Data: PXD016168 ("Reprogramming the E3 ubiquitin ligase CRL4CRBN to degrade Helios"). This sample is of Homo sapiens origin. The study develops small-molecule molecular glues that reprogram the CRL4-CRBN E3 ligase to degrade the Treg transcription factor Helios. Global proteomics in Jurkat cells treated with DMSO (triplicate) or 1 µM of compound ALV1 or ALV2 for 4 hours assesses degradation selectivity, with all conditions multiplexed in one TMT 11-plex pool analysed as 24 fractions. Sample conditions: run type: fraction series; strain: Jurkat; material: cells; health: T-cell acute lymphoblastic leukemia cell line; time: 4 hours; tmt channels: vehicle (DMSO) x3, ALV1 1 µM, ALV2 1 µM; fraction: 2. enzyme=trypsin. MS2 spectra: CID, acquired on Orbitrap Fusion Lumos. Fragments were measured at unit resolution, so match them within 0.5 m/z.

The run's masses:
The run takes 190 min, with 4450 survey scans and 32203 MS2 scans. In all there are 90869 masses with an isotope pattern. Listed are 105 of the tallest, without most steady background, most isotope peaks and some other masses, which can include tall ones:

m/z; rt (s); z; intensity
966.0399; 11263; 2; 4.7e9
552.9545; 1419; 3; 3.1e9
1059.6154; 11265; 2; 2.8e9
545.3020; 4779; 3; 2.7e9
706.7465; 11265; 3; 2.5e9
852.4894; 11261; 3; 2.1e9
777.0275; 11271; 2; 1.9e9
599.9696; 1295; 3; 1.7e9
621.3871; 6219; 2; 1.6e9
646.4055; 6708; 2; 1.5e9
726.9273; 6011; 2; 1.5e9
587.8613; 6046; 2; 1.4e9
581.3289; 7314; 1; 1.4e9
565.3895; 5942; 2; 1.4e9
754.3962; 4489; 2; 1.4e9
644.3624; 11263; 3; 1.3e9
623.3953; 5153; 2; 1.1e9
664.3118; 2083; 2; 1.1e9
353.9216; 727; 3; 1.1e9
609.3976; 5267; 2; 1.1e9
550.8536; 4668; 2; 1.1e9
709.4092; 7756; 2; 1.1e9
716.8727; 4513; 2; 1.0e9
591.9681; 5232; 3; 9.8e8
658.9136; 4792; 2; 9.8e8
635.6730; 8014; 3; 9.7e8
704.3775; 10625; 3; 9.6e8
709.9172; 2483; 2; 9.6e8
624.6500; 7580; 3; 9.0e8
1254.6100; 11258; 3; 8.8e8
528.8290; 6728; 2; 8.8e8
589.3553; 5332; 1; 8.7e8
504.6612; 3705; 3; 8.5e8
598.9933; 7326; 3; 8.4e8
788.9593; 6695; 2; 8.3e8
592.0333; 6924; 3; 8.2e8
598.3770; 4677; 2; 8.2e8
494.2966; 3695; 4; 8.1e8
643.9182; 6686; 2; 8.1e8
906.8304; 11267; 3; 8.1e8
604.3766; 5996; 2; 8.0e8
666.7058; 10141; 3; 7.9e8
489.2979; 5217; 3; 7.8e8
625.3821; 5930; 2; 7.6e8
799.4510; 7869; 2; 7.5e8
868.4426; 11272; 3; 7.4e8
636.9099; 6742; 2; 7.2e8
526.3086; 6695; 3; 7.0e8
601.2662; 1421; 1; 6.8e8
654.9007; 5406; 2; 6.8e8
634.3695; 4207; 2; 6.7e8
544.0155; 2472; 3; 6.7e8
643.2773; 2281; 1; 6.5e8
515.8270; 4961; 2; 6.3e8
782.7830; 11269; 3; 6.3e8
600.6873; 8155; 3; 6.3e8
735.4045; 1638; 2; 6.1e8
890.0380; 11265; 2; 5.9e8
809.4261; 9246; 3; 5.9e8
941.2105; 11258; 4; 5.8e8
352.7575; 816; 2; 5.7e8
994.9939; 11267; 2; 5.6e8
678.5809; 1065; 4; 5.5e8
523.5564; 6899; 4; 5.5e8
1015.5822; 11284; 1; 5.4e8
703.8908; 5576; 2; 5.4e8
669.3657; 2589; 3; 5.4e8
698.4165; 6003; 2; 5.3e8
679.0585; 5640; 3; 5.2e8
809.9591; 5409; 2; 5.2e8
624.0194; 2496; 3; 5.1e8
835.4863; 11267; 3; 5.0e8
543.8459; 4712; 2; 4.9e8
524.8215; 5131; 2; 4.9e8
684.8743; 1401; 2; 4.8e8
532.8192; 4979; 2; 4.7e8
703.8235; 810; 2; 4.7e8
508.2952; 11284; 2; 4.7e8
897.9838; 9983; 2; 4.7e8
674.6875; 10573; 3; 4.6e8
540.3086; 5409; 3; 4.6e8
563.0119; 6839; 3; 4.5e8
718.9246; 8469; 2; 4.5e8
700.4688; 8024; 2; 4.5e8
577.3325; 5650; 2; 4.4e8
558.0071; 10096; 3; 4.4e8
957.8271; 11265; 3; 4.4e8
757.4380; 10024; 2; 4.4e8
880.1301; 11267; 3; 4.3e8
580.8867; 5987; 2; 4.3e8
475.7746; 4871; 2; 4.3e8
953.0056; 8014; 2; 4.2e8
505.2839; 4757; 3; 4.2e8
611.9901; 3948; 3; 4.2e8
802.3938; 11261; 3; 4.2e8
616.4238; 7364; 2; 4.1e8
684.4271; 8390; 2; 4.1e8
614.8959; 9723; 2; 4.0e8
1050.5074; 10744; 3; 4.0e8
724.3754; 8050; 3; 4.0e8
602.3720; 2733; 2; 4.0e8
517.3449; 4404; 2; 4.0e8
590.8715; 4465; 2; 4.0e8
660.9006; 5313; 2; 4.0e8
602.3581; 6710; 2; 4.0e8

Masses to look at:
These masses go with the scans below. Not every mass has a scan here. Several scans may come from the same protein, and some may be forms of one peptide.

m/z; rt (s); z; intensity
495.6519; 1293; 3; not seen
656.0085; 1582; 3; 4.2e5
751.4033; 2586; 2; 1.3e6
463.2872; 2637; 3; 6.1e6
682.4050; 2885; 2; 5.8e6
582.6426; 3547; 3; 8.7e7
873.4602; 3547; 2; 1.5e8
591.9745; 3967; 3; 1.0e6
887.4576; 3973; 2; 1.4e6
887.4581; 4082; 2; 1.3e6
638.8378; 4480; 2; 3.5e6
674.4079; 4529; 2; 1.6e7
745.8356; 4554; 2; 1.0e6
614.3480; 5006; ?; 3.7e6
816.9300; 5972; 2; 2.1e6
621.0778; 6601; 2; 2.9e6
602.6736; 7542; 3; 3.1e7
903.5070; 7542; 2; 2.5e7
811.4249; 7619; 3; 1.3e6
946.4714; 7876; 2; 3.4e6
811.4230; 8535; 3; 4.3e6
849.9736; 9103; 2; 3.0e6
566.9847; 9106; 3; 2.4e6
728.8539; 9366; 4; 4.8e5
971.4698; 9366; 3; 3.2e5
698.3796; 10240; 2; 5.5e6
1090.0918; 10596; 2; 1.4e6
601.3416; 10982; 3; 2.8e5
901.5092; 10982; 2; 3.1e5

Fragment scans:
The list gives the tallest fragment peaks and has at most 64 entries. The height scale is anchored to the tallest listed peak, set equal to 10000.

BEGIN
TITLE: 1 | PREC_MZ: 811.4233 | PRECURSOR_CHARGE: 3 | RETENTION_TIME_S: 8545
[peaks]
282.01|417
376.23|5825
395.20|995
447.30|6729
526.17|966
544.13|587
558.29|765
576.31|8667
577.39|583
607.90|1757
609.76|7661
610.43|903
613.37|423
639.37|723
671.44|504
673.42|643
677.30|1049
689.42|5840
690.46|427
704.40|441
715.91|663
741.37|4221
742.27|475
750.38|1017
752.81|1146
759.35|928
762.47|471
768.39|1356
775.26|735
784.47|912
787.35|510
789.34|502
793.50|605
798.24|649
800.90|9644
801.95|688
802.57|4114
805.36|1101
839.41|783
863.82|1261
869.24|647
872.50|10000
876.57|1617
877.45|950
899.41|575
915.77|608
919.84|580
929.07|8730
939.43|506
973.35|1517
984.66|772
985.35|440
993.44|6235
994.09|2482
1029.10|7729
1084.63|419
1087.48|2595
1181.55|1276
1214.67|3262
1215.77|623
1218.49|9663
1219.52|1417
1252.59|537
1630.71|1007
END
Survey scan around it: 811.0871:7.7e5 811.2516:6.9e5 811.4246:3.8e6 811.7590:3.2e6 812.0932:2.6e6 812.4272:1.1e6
Shortlist:
1) [TMT6plex]-GQM[Oxidation]DQPANMPDSILLEAK[TMT6plex] 99%
Protein: Pogo transposable element with ZNF domain (POGZ, Q7Z3K3)
What each peak is:
y1: 376.23
y2: 447.30
y3: 576.31
y4: 689.42
y5: 802.57
y9: 1214.67
y9^2: 607.90
y10^2: 673.42
b4: 677.30
b5: 805.36
b7: 973.35
b8: 1087.48
b9: 1218.49
b9^2: 609.76
b11^2: 715.91
b12^2: 759.35
b13: 1630.71
b14^2: 872.50
b15^2: 929.07
b16^2: 993.44
b17^2: 1029.10
y3-H2O: 558.29
y4-H2O: 671.44
y5-H2O: 784.47
b5-H2O: 787.35
b12-H2O^2: 750.38
b15-H2O^2: 919.84
b14-H2O^2 or b14-NH3^2: 863.82
y3 M+1: 577.39
y4 M+1: 690.46
y9 M+1: 1215.77
b9 M+1: 1219.52

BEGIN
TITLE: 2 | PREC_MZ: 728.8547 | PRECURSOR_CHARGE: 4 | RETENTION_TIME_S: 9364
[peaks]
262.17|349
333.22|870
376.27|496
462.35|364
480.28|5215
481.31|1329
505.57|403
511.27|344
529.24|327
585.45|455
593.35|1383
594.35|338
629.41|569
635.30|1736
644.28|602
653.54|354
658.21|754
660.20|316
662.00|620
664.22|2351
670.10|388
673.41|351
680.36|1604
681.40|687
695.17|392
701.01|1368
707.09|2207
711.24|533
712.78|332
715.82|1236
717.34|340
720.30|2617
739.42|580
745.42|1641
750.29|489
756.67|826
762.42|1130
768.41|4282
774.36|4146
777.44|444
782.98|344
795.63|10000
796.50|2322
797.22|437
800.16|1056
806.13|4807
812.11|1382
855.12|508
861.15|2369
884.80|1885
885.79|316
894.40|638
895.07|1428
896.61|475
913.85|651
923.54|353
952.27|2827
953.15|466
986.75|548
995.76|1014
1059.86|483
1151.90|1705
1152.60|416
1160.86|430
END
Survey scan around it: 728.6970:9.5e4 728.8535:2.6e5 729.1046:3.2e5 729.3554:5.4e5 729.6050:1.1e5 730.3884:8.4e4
Shortlist:
1) [TMT6plex]-HLEYYLLHC[Carbamidomethyl]MPTDSQDSLFASR 99%
Protein: Nuclear pore complex protein Nup205 (NUP205, Q92621)
What each peak is:
y2: 262.17
y3: 333.22
y5: 593.35
y6: 680.36
y8: 923.54
y19^2: 1152.60
b10^2: 795.63
b12^2: 894.40
b13^2: 952.27
b13^3: 635.30
b14^2: 995.76
b14^3: 664.22
b17^3: 774.36
b19^3: 861.15
b20^3: 884.80
y7-H2O: 777.44
y4 or b2: 480.28
b18^3 or y20^3: 812.11
y5 M+1: 594.35
y6 M+1: 681.40

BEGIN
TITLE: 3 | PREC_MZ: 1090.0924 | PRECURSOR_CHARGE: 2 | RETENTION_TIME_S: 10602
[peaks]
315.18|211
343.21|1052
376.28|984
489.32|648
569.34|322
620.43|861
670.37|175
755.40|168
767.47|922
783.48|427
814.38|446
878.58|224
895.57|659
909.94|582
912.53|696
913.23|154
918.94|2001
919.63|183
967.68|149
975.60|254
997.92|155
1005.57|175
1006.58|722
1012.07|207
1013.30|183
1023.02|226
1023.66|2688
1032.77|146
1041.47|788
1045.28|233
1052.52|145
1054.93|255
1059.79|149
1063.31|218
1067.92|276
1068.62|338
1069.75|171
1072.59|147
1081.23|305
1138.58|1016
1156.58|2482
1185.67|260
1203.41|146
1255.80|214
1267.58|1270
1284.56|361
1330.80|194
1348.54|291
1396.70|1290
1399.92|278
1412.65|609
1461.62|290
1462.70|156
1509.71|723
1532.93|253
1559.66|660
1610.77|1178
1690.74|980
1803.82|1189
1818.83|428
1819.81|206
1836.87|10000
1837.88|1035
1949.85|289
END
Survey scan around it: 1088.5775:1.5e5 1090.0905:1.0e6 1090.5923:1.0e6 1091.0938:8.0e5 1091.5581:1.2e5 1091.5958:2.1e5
Shortlist:
1) [TMT6plex]-IPETLEEDQQFMLK[TMT6plex] 99%
Protein: Translocation protein SEC63 homolog (SEC63, Q9UGP8)
What each peak is:
y1: 376.28
y2: 489.32
y3: 620.43
y4: 767.47
y5: 895.57
y6: 1023.66
y7: 1138.58
y8: 1267.58
y9: 1396.70
y10: 1509.71
y11: 1610.77
y13: 1836.87
y13^2: 918.94
b1: 343.21
b3: 569.34
b4: 670.37
b5: 783.48
b6: 912.53
b7: 1041.47
b8: 1156.58
b9: 1284.56
b10: 1412.65
b11: 1559.66
b12: 1690.74
b13: 1803.82
y5-NH3: 878.58
y6-H2O: 1005.57
y6-NH3: 1006.58
y13-H2O: 1818.83
y13-H2O^2: 909.94
a1: 315.18
precursor-H2O^2: 1081.23
y13 M+1: 1837.88

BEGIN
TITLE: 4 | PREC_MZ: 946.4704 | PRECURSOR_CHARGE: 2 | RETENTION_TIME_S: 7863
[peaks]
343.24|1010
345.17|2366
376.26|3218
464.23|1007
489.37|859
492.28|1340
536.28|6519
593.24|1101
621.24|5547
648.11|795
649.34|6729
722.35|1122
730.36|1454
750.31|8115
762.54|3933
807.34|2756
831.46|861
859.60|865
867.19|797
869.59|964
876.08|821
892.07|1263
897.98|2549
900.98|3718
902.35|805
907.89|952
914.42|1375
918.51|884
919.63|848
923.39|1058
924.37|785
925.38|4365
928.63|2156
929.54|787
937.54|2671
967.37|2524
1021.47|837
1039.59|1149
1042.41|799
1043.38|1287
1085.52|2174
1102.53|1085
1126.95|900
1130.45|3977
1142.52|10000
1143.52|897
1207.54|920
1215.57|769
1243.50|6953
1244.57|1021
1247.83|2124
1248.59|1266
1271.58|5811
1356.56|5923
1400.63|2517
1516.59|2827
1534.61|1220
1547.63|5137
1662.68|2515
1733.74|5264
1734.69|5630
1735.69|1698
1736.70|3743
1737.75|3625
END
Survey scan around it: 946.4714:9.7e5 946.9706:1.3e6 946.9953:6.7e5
Shortlist:
1) [TMT6plex]-DFEEGC[Carbamidomethyl]YLLC[Carbamidomethyl]K[TMT6plex] 99%
Protein: Dihydroxyacetone phosphate acyltransferase (GNPAT, O15228)
What each peak is:
y1: 376.26
y2: 536.28
y3: 649.34
y4: 762.54
y5: 925.38
y6: 1085.52
y7: 1142.52
y8: 1271.58
y9: 1400.63
y10: 1547.63
b1: 345.17
b2: 492.28
b3: 621.24
b4: 750.31
b5: 807.34
b6: 967.37
b7: 1130.45
b8: 1243.50
b9: 1356.56
b10: 1516.59
a2: 464.23
a3: 593.24
a4: 722.35
a8: 1215.57
precursor-H2O^2: 937.54
y7 M+1: 1143.52
b8 M+1: 1244.57

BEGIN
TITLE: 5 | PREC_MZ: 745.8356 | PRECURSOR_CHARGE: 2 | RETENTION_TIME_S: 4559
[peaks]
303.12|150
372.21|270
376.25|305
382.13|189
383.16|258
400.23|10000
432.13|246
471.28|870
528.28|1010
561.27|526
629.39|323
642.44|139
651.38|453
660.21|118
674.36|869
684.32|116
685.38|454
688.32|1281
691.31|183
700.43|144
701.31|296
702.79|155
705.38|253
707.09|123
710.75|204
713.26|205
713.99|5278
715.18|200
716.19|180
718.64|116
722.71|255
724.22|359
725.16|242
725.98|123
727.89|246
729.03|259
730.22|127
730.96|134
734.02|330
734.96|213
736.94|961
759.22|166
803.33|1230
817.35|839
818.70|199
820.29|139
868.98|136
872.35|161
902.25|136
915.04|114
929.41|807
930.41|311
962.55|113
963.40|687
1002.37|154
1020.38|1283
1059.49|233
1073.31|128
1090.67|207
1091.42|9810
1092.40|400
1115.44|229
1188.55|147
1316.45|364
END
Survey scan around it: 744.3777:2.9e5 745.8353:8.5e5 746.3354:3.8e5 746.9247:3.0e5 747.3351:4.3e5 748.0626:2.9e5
Shortlist:
1) [Acetyl]-M[Oxidation]LEELEC[Carbamidomethyl]GAPGAR 99%
Protein: Chromatin assembly factor 1 subunit A (CHAF1A, Q13111)
What each peak is:
y4: 400.23
y5: 471.28
y6: 528.28
y7: 688.32
y8: 817.35
y10: 1059.49
y12^2: 651.38
b3: 432.13
b4: 561.27
b5: 674.36
b6: 803.33
b7: 963.40
b8: 1020.38
b9: 1091.42
b12: 1316.45
y4-NH3: 383.16
precursor-H2O^2: 736.94
b9 M+1: 1092.40

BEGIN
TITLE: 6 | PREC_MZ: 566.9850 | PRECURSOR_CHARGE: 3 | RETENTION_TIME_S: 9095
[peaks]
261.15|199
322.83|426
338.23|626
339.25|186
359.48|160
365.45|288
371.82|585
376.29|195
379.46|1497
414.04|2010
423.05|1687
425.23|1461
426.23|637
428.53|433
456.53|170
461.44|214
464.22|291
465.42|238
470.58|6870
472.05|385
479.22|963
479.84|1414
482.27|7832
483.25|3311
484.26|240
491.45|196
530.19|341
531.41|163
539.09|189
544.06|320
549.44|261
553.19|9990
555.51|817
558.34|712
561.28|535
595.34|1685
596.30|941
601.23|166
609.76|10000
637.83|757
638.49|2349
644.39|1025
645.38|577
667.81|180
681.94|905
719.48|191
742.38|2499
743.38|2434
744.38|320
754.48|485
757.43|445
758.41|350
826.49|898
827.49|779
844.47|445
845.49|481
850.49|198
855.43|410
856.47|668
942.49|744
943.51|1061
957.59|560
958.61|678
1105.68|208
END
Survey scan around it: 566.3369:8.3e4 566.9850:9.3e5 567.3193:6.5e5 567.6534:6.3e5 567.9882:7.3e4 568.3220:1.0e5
Shortlist:
1) [TMT6plex]-TAQNLSIFLGSYR 99%
Protein: Protein diaphanous homolog 2 (DIAPH2, O60879)
What each peak is:
y2: 338.23
y3: 425.23
y4: 482.27
y5: 595.34
y6: 742.38
y6^2: 371.82
y7: 855.43
y8: 942.49
b3: 530.19
b4: 644.39
b5: 757.43
b5^2: 379.46
b6: 844.47
b6^2: 423.05
b7: 957.59
b7^2: 479.22
b8^2: 553.19
b9^2: 609.76
b10^2: 637.83
y4-H2O: 464.22
b6-H2O: 826.49
b6-H2O^2: 414.04
b7-H2O^2: 470.58
y4 M+1: 483.25

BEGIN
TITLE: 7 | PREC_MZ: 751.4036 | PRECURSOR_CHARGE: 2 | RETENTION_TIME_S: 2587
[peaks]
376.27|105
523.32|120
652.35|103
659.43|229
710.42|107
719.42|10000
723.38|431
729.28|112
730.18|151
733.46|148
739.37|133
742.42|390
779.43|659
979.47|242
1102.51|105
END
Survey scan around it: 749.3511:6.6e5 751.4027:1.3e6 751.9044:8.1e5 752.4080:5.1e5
Shortlist:
1) [TMT6plex]-GLYTDAEM[Oxidation]K[TMT6plex] 90%
Protein: TRAF3-interacting protein 1 (TRAF3IP1, Q8TDR0)
What each peak is:
y1: 376.27
y2: 523.32
y3: 652.35
y4: 723.38
b5: 779.43
b7: 979.47
precursor-H2O^2: 742.42

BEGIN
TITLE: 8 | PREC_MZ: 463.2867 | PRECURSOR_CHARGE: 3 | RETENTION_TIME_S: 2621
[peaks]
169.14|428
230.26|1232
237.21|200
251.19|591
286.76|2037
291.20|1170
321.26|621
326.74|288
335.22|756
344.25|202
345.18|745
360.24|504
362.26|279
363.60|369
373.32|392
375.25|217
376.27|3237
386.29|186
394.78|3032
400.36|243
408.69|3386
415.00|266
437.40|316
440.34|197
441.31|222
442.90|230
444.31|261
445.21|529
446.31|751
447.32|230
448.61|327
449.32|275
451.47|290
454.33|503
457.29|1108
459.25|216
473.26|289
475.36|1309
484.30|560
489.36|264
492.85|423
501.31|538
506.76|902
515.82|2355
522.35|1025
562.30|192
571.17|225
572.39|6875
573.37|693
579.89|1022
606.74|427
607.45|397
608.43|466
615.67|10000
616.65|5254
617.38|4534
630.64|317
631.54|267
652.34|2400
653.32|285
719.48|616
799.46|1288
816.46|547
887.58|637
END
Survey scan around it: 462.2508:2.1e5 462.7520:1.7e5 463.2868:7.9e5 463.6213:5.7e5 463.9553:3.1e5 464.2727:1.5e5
Shortlist:
1) [TMT6plex]-DRPAFPVK[TMT6plex] 99%
Protein: Chromatin assembly factor 1 subunit A (CHAF1A, Q13111)
What each peak is:
y1: 376.27
y2: 475.36
y3: 572.39
y3^2: 286.76
y4: 719.48
y4^2: 360.24
y6: 887.58
y6^2: 444.31
y7^2: 522.35
b1: 345.18
b2: 501.31
b4^2: 335.22
b5: 816.46
b5^2: 408.69
b7^2: 506.76
b2-NH3: 484.30
b4-NH3: 652.34
b5-NH3: 799.46
a2: 473.26
y3 M+1: 573.37
b4-NH3 M+1: 653.32

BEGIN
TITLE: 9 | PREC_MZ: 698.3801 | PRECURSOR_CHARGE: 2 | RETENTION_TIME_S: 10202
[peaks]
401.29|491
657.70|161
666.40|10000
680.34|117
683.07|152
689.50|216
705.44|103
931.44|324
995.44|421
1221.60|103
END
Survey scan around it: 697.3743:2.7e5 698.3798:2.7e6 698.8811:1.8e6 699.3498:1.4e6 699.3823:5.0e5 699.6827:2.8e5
Shortlist:
1) [TMT6plex]-ENLFM[Oxidation]DLLR 90%
Protein: Nuclear pore complex protein Nup205 (NUP205, Q92621)
What each peak is:
y3: 401.29
b6: 995.44
b8: 1221.60
precursor-H2O^2: 689.50

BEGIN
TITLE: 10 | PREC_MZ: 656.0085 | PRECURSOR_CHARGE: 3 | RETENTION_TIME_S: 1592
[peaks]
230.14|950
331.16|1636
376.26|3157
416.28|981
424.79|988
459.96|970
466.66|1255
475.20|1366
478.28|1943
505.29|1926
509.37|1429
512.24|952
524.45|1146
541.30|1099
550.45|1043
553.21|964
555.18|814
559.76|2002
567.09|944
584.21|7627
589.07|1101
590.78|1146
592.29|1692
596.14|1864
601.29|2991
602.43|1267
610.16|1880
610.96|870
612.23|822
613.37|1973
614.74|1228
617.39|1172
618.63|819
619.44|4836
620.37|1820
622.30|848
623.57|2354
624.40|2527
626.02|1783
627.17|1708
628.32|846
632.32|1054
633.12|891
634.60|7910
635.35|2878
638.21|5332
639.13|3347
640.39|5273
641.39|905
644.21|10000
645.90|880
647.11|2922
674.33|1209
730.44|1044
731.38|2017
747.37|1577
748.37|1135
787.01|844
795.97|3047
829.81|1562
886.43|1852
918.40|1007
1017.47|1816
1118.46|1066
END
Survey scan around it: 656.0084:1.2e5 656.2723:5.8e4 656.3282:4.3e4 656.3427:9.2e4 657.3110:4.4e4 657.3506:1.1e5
Shortlist:
1) LRQDFEEVTTQNEK[TMT6plex] 99%
Protein: E3 ubiquitin-protein ligase BRE1A (RNF20, Q5VTR2)
What each peak is:
y1: 376.26
y2: 505.29
y3: 619.44
y4: 747.37
y5^2: 424.79
b7: 918.40
b7^2: 459.96
b8: 1017.47
b8^2: 509.37
b9: 1118.46
b9^2: 559.76
b10^2: 610.16
b11^2: 674.33
b12^2: 731.38
b13^2: 795.97
b13-H2O^2: 787.01
y3-H2O or b10-H2O^2: 601.29
y3 M+1: 620.37

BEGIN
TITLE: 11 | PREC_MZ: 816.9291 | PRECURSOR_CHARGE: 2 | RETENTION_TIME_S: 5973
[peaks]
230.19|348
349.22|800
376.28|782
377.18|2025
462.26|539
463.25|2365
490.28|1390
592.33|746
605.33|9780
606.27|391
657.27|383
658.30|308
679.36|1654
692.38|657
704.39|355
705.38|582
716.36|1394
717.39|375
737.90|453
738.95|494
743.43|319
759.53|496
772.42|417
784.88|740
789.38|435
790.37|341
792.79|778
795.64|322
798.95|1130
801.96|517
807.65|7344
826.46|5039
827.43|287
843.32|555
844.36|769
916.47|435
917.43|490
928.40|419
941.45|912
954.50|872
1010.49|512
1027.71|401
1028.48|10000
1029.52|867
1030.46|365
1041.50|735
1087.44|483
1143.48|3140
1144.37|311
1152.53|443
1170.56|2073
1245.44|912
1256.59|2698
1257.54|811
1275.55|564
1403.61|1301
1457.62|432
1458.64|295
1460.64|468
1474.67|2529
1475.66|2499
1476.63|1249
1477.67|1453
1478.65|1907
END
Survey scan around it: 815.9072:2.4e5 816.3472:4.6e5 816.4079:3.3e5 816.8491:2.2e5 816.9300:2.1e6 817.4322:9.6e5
Shortlist:
1) [TMT6plex]-FIDSDFSESK[TMT6plex] 99%
Protein: Transcription factor Dp-2 (TFDP2, Q14188)
What each peak is:
y1: 376.28
y2: 463.25
y3: 592.33
y4: 679.36
y5: 826.46
y6: 941.45
y7: 1028.48
y8: 1143.48
y9: 1256.59
b1: 377.18
b2: 490.28
b3: 605.33
b4: 692.38
b6: 954.50
b7: 1041.50
b8: 1170.56
y7-H2O: 1010.49
b5-H2O: 789.38
b8-H2O: 1152.53
a1: 349.22
a2: 462.26
precursor-H2O^2: 807.65
b3 M+1: 606.27
y5 M+1: 827.43
y7 M+1: 1029.52
y8 M+1: 1144.37

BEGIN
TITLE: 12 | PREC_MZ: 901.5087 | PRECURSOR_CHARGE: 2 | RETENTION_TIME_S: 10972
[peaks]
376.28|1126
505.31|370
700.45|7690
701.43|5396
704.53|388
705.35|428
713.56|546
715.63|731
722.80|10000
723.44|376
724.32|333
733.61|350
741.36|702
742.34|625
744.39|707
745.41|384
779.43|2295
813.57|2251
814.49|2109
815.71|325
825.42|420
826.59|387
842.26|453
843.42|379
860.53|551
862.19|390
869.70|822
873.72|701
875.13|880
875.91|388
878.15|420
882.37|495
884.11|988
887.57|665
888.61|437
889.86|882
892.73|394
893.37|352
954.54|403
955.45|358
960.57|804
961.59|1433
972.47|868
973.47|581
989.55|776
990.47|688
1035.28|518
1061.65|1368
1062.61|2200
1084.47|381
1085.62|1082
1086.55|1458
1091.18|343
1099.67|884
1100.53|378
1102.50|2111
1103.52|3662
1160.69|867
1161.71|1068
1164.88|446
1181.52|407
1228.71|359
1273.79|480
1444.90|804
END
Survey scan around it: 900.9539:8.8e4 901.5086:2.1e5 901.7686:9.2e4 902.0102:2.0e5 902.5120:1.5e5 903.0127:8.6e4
Shortlist:
1) MNLPGEVTFLPLNK[TMT6plex] 99%
Protein: Structural maintenance of chromosomes protein 3 (SMC3, Q9UQE7)
What each peak is:
y1: 376.28
y4: 700.45
y5: 813.57
y6: 960.57
y7: 1061.65
y8: 1160.69
y11^2: 722.80
y12^2: 779.43
b7: 741.36
b8: 842.26
b9: 989.55
b10: 1102.50
b7-H2O: 723.44
b8-NH3: 825.42
b9-NH3: 972.47
b10-H2O: 1084.47
b10-NH3: 1085.62
b11-H2O: 1181.52
b9-NH3 M+1: 973.47

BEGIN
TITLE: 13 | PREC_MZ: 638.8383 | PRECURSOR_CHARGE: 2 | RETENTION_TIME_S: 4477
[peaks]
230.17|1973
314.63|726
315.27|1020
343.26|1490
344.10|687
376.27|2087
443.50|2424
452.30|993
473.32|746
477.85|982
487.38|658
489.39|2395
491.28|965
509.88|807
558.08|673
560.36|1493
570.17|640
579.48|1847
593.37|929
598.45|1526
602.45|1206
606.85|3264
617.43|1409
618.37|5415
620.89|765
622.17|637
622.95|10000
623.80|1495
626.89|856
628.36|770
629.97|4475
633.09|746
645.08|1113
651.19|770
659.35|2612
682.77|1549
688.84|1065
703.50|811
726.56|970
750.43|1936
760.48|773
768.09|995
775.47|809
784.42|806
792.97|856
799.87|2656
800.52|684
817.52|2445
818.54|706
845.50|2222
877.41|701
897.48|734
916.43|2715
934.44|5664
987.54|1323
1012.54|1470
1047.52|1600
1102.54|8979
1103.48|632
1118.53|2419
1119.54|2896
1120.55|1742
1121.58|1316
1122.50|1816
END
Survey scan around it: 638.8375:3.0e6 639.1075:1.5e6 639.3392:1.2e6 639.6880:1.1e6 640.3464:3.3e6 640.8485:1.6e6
Shortlist:
1) [TMT6plex]-IGC[Carbamidomethyl]VWAADR 99%
Protein: Chromatin assembly factor 1 subunit A (CHAF1A, Q13111)
What each peak is:
y5: 618.37
y7: 877.41
y8: 934.44
b1: 343.26
b3: 560.36
b4: 659.35
b5: 845.50
b7: 987.54
b8: 1102.54
a1: 315.27
b6 or y8-H2O: 916.43
precursor-H2O^2: 629.97
b8 M+1: 1103.48

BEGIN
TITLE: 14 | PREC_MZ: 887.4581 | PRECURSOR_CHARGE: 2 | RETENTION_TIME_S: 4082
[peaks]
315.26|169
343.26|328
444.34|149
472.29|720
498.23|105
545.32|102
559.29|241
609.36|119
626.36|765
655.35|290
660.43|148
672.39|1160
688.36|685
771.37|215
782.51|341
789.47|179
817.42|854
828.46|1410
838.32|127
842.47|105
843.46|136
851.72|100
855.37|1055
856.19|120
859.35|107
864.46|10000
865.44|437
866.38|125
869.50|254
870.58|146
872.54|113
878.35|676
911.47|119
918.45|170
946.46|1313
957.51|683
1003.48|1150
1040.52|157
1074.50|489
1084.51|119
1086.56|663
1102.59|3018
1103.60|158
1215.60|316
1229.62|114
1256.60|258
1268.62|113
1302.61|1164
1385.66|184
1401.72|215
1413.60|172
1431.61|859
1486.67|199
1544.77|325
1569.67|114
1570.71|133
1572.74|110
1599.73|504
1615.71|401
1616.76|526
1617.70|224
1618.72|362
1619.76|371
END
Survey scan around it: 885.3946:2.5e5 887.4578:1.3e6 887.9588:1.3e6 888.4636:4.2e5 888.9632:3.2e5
Shortlist:
1) [TMT6plex]-LESEEEGVPST[Formyl]AIR 45%
2) [TMT6plex]-LESEEEGVPS[Formyl]TAIR 40%
Same sequence; the site is what is uncertain.
Protein: Cyclin-dependent kinase 1 (CDK1, P06493)
What each peak is (first sequence):
y6: 672.39
y7: 771.37
y8: 828.46
y9: 957.51
y10: 1086.56
y11: 1215.60
y12: 1302.61
y13: 1431.61
b1: 343.26
b2: 472.29
b3: 559.29
b4: 688.36
b5: 817.42
b6: 946.46
b7: 1003.48
b8: 1102.59
b12: 1486.67
b13: 1599.73
y6-NH3: 655.35
a2: 444.34
a8: 1074.50
b8 M+1: 1103.60

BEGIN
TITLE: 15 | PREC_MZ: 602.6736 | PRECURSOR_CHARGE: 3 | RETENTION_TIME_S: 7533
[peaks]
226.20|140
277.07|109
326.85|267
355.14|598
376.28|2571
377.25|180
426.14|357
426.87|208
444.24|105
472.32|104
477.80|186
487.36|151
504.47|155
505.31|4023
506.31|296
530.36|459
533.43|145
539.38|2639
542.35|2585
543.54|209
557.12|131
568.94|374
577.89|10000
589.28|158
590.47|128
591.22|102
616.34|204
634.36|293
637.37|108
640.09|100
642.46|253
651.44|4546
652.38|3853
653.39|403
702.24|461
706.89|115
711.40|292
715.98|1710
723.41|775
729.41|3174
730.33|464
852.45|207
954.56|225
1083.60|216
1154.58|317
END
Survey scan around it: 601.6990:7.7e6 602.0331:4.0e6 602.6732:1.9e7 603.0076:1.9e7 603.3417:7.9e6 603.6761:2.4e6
Shortlist:
1) [TMT6plex]-ELGSLPQEAFEK[TMT6plex] 99%
Protein: Structural maintenance of chromosomes protein 3 (SMC3, Q9UQE7)
What each peak is:
y1: 376.28
y2: 505.31
y3: 652.38
y3^2: 326.85
y4: 723.41
y5: 852.45
y5^2: 426.87
y7^2: 539.38
b2: 472.32
b4: 616.34
b5: 729.41
b7: 954.56
b8: 1083.60
b8^2: 542.35
b9: 1154.58
b9^2: 577.89
b10^2: 651.44
b11^2: 715.98
y3-H2O: 634.36
y7-H2O^2: 530.36
b5-H2O: 711.40
b9-H2O^2: 568.94
b10-H2O^2: 642.46
y1 M+1: 377.25
y2 M+1: 506.31
y3 M+1: 653.39
b5 M+1: 730.33

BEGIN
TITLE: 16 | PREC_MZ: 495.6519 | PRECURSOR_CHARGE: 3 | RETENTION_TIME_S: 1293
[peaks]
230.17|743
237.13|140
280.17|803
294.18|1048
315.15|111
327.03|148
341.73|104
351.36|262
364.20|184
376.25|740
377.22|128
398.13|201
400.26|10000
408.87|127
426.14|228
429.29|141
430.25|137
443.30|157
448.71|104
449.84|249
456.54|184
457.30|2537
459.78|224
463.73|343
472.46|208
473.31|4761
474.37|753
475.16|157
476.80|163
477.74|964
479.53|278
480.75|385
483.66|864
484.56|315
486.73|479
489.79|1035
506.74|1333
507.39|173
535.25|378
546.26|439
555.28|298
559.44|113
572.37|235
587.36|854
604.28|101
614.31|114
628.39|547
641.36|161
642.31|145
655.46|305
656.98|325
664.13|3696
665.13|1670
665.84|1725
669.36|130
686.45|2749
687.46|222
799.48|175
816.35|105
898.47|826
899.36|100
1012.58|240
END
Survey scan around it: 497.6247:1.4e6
Shortlist:
1) [TMT6plex]-K[TMT6plex]PDNVPK[TMT6plex] 99%
Protein: E3 ubiquitin-protein ligase BRE1A (RNF20, Q5VTR2)
What each peak is:
y1: 376.25
y2: 473.31
y3: 572.37
y4: 686.45
y6: 898.47
y6^2: 449.84
b1: 587.36
b1^2: 294.18
b3^2: 400.26
b4^2: 457.30
b5: 1012.58
b5^2: 506.74
precursor-H2O^3: 489.79
y1 M+1: 377.22
y2 M+1: 474.37
y4 M+1: 687.46
y6 M+1: 899.36

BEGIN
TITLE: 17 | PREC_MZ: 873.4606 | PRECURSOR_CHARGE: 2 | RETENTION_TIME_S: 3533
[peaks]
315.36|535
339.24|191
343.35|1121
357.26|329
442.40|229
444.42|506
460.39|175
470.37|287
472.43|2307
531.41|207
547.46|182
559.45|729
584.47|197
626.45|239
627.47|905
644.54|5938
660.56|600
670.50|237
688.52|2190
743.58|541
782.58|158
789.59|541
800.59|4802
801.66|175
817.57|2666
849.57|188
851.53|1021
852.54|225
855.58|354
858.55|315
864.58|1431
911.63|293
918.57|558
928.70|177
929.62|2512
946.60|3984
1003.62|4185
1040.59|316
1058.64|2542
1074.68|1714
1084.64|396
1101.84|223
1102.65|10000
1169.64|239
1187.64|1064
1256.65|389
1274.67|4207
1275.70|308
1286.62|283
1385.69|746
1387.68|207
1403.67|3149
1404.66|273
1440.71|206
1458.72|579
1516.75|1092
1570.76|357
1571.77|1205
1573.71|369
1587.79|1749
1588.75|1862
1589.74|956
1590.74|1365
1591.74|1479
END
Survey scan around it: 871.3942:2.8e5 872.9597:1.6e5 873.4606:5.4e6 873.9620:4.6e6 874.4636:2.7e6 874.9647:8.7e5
Shortlist:
1) [TMT6plex]-LESEEEGVPSTAIR 99%
Protein: Cyclin-dependent kinase 1 (CDK1, P06493)
What each peak is:
y4: 460.39
y5: 547.46
y6: 644.54
y7: 743.58
y8: 800.59
y9: 929.62
y10: 1058.64
y11: 1187.64
y12: 1274.67
y13: 1403.67
b1: 343.35
b2: 472.43
b3: 559.45
b4: 688.52
b5: 817.57
b6: 946.60
b7: 1003.62
b8: 1102.65
b10: 1286.62
b11: 1387.68
b12: 1458.72
b13: 1571.77
y4-H2O: 442.40
y6-H2O: 626.45
y6-NH3: 627.47
y8-H2O: 782.58
y9-H2O: 911.63
y10-H2O: 1040.59
y11-H2O: 1169.64
y12-H2O: 1256.65
y13-H2O: 1385.69
b4-H2O: 670.50
b8-H2O: 1084.64
b12-H2O: 1440.71
a1: 315.36
a2: 444.42
a3: 531.41
a4: 660.56
a5: 789.59
a6: 918.57
a8: 1074.68
precursor-H2O^2: 864.58
y8 M+1: 801.66
y12 M+1: 1275.70
y13 M+1: 1404.66

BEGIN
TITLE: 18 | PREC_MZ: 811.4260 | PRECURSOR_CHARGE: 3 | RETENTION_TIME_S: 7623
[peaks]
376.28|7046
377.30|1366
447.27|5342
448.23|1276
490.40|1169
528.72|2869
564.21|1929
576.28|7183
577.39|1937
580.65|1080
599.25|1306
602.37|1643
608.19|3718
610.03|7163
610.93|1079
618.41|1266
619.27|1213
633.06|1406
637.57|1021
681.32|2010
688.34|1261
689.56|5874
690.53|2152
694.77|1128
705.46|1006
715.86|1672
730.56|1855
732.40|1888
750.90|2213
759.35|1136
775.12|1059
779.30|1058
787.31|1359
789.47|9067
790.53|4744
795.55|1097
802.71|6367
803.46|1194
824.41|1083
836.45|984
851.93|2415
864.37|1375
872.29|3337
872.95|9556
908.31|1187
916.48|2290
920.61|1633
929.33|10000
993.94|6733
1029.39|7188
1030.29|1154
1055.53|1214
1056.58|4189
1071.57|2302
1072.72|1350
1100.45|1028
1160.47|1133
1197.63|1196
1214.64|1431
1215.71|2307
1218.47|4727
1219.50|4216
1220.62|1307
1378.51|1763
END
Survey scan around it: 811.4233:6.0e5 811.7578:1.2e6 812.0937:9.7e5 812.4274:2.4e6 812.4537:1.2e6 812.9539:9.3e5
Same precursor as scan 1, but 15 min earlier. A modification may sit on another residue here, which would move the fragments between the two sites. Shared peaks include scan 1's b17^2, y1, y2, y3, y4, y5, y9 and y9^2.
Shortlist:
1) [TMT6plex]-GQMDQPANM[Oxidation]PDSILLEAK[TMT6plex] 90%
Protein: Pogo transposable element with ZNF domain (POGZ, Q7Z3K3)
What each peak is:
y1: 376.28
y2: 447.27
y3: 576.28
y4: 689.56
y5: 802.71
y9: 1214.64
y9^2: 608.19
y10^2: 681.32
b5: 789.47
b8: 1071.57
b9: 1218.47
b9^2: 610.03
b11^2: 715.86
b12^2: 759.35
b14^2: 872.29
b15^2: 929.33
b16^2: 993.94
b17^2: 1029.39
y1 M+1: 377.30
y2 M+1: 448.23
y3 M+1: 577.39
y4 M+1: 690.53
b5 M+1: 790.53
b8 M+1: 1072.72
b9 M+1: 1219.50

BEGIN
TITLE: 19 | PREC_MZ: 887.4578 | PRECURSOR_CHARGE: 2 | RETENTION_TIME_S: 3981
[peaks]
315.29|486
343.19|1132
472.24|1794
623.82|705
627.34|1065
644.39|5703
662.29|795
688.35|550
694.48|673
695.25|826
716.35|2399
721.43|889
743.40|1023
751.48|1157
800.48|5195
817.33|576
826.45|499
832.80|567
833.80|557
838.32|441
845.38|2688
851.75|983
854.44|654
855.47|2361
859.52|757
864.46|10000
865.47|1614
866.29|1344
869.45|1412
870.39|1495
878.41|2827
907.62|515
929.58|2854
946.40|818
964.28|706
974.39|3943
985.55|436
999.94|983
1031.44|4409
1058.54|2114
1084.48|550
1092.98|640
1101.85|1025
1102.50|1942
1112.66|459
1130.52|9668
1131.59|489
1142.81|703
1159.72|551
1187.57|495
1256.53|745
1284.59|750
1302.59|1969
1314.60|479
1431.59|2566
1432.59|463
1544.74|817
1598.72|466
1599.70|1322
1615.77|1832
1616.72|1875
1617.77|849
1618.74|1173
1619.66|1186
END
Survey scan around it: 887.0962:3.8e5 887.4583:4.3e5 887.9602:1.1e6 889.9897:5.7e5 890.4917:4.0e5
Compared with scan 17, this peptide measures about 27.99 Da heavier. The peaks in common include scan 17's b1, b2, y6, y7, y8, y9, y10 and y11. Moved by the same mass: scan 17's b4 to 716.35, b5 to 845.38, b6 to 974.39, b7 to 1031.44, b8 to 1130.52.
Shortlist:
1) [TMT6plex]-LES[Formyl]EEEGVPSTAIR 90%
Protein: Cyclin-dependent kinase 1 (CDK1, P06493)
What each peak is:
y6: 644.39
y7: 743.40
y8: 800.48
y9: 929.58
y10: 1058.54
y11: 1187.57
y12: 1302.59
y13: 1431.59
b1: 343.19
b2: 472.24
b4: 716.35
b5: 845.38
b6: 974.39
b7: 1031.44
b8: 1130.52
b10: 1314.60
b13: 1599.70
y6-NH3: 627.34
y12-H2O: 1284.59
b8-H2O: 1112.66
a1: 315.29
a4: 688.35
a5: 817.33
a6: 946.40
a8: 1102.50
precursor-H2O^2: 878.41
b8 M+1: 1131.59
y13 M+1: 1432.59

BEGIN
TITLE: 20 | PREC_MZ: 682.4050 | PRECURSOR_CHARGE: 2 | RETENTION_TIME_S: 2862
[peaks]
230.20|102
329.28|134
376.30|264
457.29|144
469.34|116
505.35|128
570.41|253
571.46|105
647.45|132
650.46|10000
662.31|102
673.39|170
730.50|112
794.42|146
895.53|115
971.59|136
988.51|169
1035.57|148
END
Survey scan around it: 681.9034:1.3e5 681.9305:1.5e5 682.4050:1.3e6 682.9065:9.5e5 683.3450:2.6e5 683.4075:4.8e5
Shortlist:
1) [TMT6plex]-VQLM[Oxidation]AAEK[TMT6plex] 90%
Protein: E3 ubiquitin-protein ligase BRE1A (RNF20, Q5VTR2)
What each peak is:
y1: 376.30
y2: 505.35
b1: 329.28
b2: 457.29
b3: 570.41
b7: 988.51
b3 M+1: 571.46

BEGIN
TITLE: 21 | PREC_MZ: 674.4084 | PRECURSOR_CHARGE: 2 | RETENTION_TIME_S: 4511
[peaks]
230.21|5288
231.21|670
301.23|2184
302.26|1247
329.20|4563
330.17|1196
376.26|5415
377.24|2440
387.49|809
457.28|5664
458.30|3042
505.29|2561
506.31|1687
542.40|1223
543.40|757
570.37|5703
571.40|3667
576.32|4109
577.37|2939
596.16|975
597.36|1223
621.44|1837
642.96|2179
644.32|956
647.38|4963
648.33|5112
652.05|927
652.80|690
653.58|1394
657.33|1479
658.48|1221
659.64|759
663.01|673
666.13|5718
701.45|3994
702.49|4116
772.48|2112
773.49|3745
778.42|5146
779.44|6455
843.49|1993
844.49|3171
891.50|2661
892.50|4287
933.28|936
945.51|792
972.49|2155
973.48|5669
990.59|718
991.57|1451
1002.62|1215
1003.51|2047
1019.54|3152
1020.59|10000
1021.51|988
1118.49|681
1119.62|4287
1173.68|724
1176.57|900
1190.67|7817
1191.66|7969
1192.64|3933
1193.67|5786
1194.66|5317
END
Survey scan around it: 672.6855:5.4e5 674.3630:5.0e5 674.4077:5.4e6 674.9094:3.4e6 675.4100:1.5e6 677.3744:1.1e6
Relative to scan 20, the neutral mass is about 15.99 Da lighter. Recurring here: scan 20's b1, b2, b3, y1 and y2. Shifted by that mass: scan 20's b7 to 972.49.
Shortlist:
1) [TMT6plex]-VQLMAAEK[TMT6plex] 99%
Protein: E3 ubiquitin-protein ligase BRE1A (RNF20, Q5VTR2)
What each peak is:
y1: 376.26
y2: 505.29
y3: 576.32
y4: 647.38
y5: 778.42
y6: 891.50
y7: 1019.54
b1: 329.20
b2: 457.28
b3: 570.37
b4: 701.45
b5: 772.48
b6: 843.49
b7: 972.49
y7-NH3: 1002.62
a1: 301.23
a3: 542.40

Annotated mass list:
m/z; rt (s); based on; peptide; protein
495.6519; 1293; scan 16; [TMT6plex]-K[TMT6plex]PDNVPK[TMT6plex]; RNF20
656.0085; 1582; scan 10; LRQDFEEVTTQNEK[TMT6plex]; RNF20
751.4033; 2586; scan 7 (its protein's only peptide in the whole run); [TMT6plex]-GLYTDAEM[Oxidation]K[TMT6plex]; TRAF3IP1 (rests on one peptide)
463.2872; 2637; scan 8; [TMT6plex]-DRPAFPVK[TMT6plex]; CHAF1A
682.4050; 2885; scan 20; [TMT6plex]-VQLM[Oxidation]AAEK[TMT6plex]; RNF20
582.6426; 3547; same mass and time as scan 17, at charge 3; [TMT6plex]-LESEEEGVPSTAIR; CDK1
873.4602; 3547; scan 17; [TMT6plex]-LESEEEGVPSTAIR; CDK1
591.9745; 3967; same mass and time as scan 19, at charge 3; [TMT6plex]-LES[Formyl]EEEGVPSTAIR; CDK1
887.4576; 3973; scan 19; [TMT6plex]-LES[Formyl]EEEGVPSTAIR; CDK1
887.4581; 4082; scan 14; [TMT6plex]-LESEEEGVPST[Formyl]AIR (site uncertain); CDK1
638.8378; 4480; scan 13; [TMT6plex]-IGC[Carbamidomethyl]VWAADR; CHAF1A
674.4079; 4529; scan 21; [TMT6plex]-VQLMAAEK[TMT6plex]; RNF20
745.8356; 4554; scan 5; [Acetyl]-M[Oxidation]LEELEC[Carbamidomethyl]GAPGAR; CHAF1A
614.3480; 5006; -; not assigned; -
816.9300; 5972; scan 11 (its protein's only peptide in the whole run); [TMT6plex]-FIDSDFSESK[TMT6plex]; TFDP2 (rests on one peptide)
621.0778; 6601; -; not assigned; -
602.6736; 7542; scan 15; [TMT6plex]-ELGSLPQEAFEK[TMT6plex]; SMC3
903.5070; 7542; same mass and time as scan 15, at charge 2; [TMT6plex]-ELGSLPQEAFEK[TMT6plex]; SMC3
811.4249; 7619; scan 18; [TMT6plex]-GQMDQPANM[Oxidation]PDSILLEAK[TMT6plex]; POGZ
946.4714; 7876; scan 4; [TMT6plex]-DFEEGC[Carbamidomethyl]YLLC[Carbamidomethyl]K[TMT6plex]; GNPAT
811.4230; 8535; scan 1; [TMT6plex]-GQM[Oxidation]DQPANMPDSILLEAK[TMT6plex]; POGZ
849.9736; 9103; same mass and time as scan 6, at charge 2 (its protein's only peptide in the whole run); [TMT6plex]-TAQNLSIFLGSYR; DIAPH2 (rests on one peptide)
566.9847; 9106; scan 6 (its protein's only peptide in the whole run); [TMT6plex]-TAQNLSIFLGSYR; DIAPH2 (rests on one peptide)
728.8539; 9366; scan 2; [TMT6plex]-HLEYYLLHC[Carbamidomethyl]MPTDSQDSLFASR; NUP205
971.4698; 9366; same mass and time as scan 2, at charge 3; [TMT6plex]-HLEYYLLHC[Carbamidomethyl]MPTDSQDSLFASR; NUP205
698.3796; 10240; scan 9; [TMT6plex]-ENLFM[Oxidation]DLLR; NUP205
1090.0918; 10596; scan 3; [TMT6plex]-IPETLEEDQQFMLK[TMT6plex]; SEC63
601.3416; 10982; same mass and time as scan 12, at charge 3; MNLPGEVTFLPLNK[TMT6plex]; SMC3
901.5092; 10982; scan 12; MNLPGEVTFLPLNK[TMT6plex]; SMC3

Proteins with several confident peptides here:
- Scans 2 and 9: 2 peptides of Nuclear pore complex protein Nup205 (NUP205, Q92621). These scans cover residues 860-868 and 1907-1928 of its 2012 residues.
- Scans 5, 8 and 13: 3 peptides of Chromatin assembly factor 1 subunit A (CHAF1A, Q13111). These scans cover residues 1-13, 23-30 and 686-694 of its 956 residues.
- Scans 10, 16, 20 and 21: 3 peptides of E3 ubiquitin-protein ligase BRE1A (RNF20, Q5VTR2). These scans cover residues 349-362, 661-668 and 898-904 of its 975 residues.
- Scans 12 and 15: 2 peptides of Structural maintenance of chromosomes protein 3 (SMC3, Q9UQE7). These scans cover residues 579-592 and 945-956 of its 1217 residues.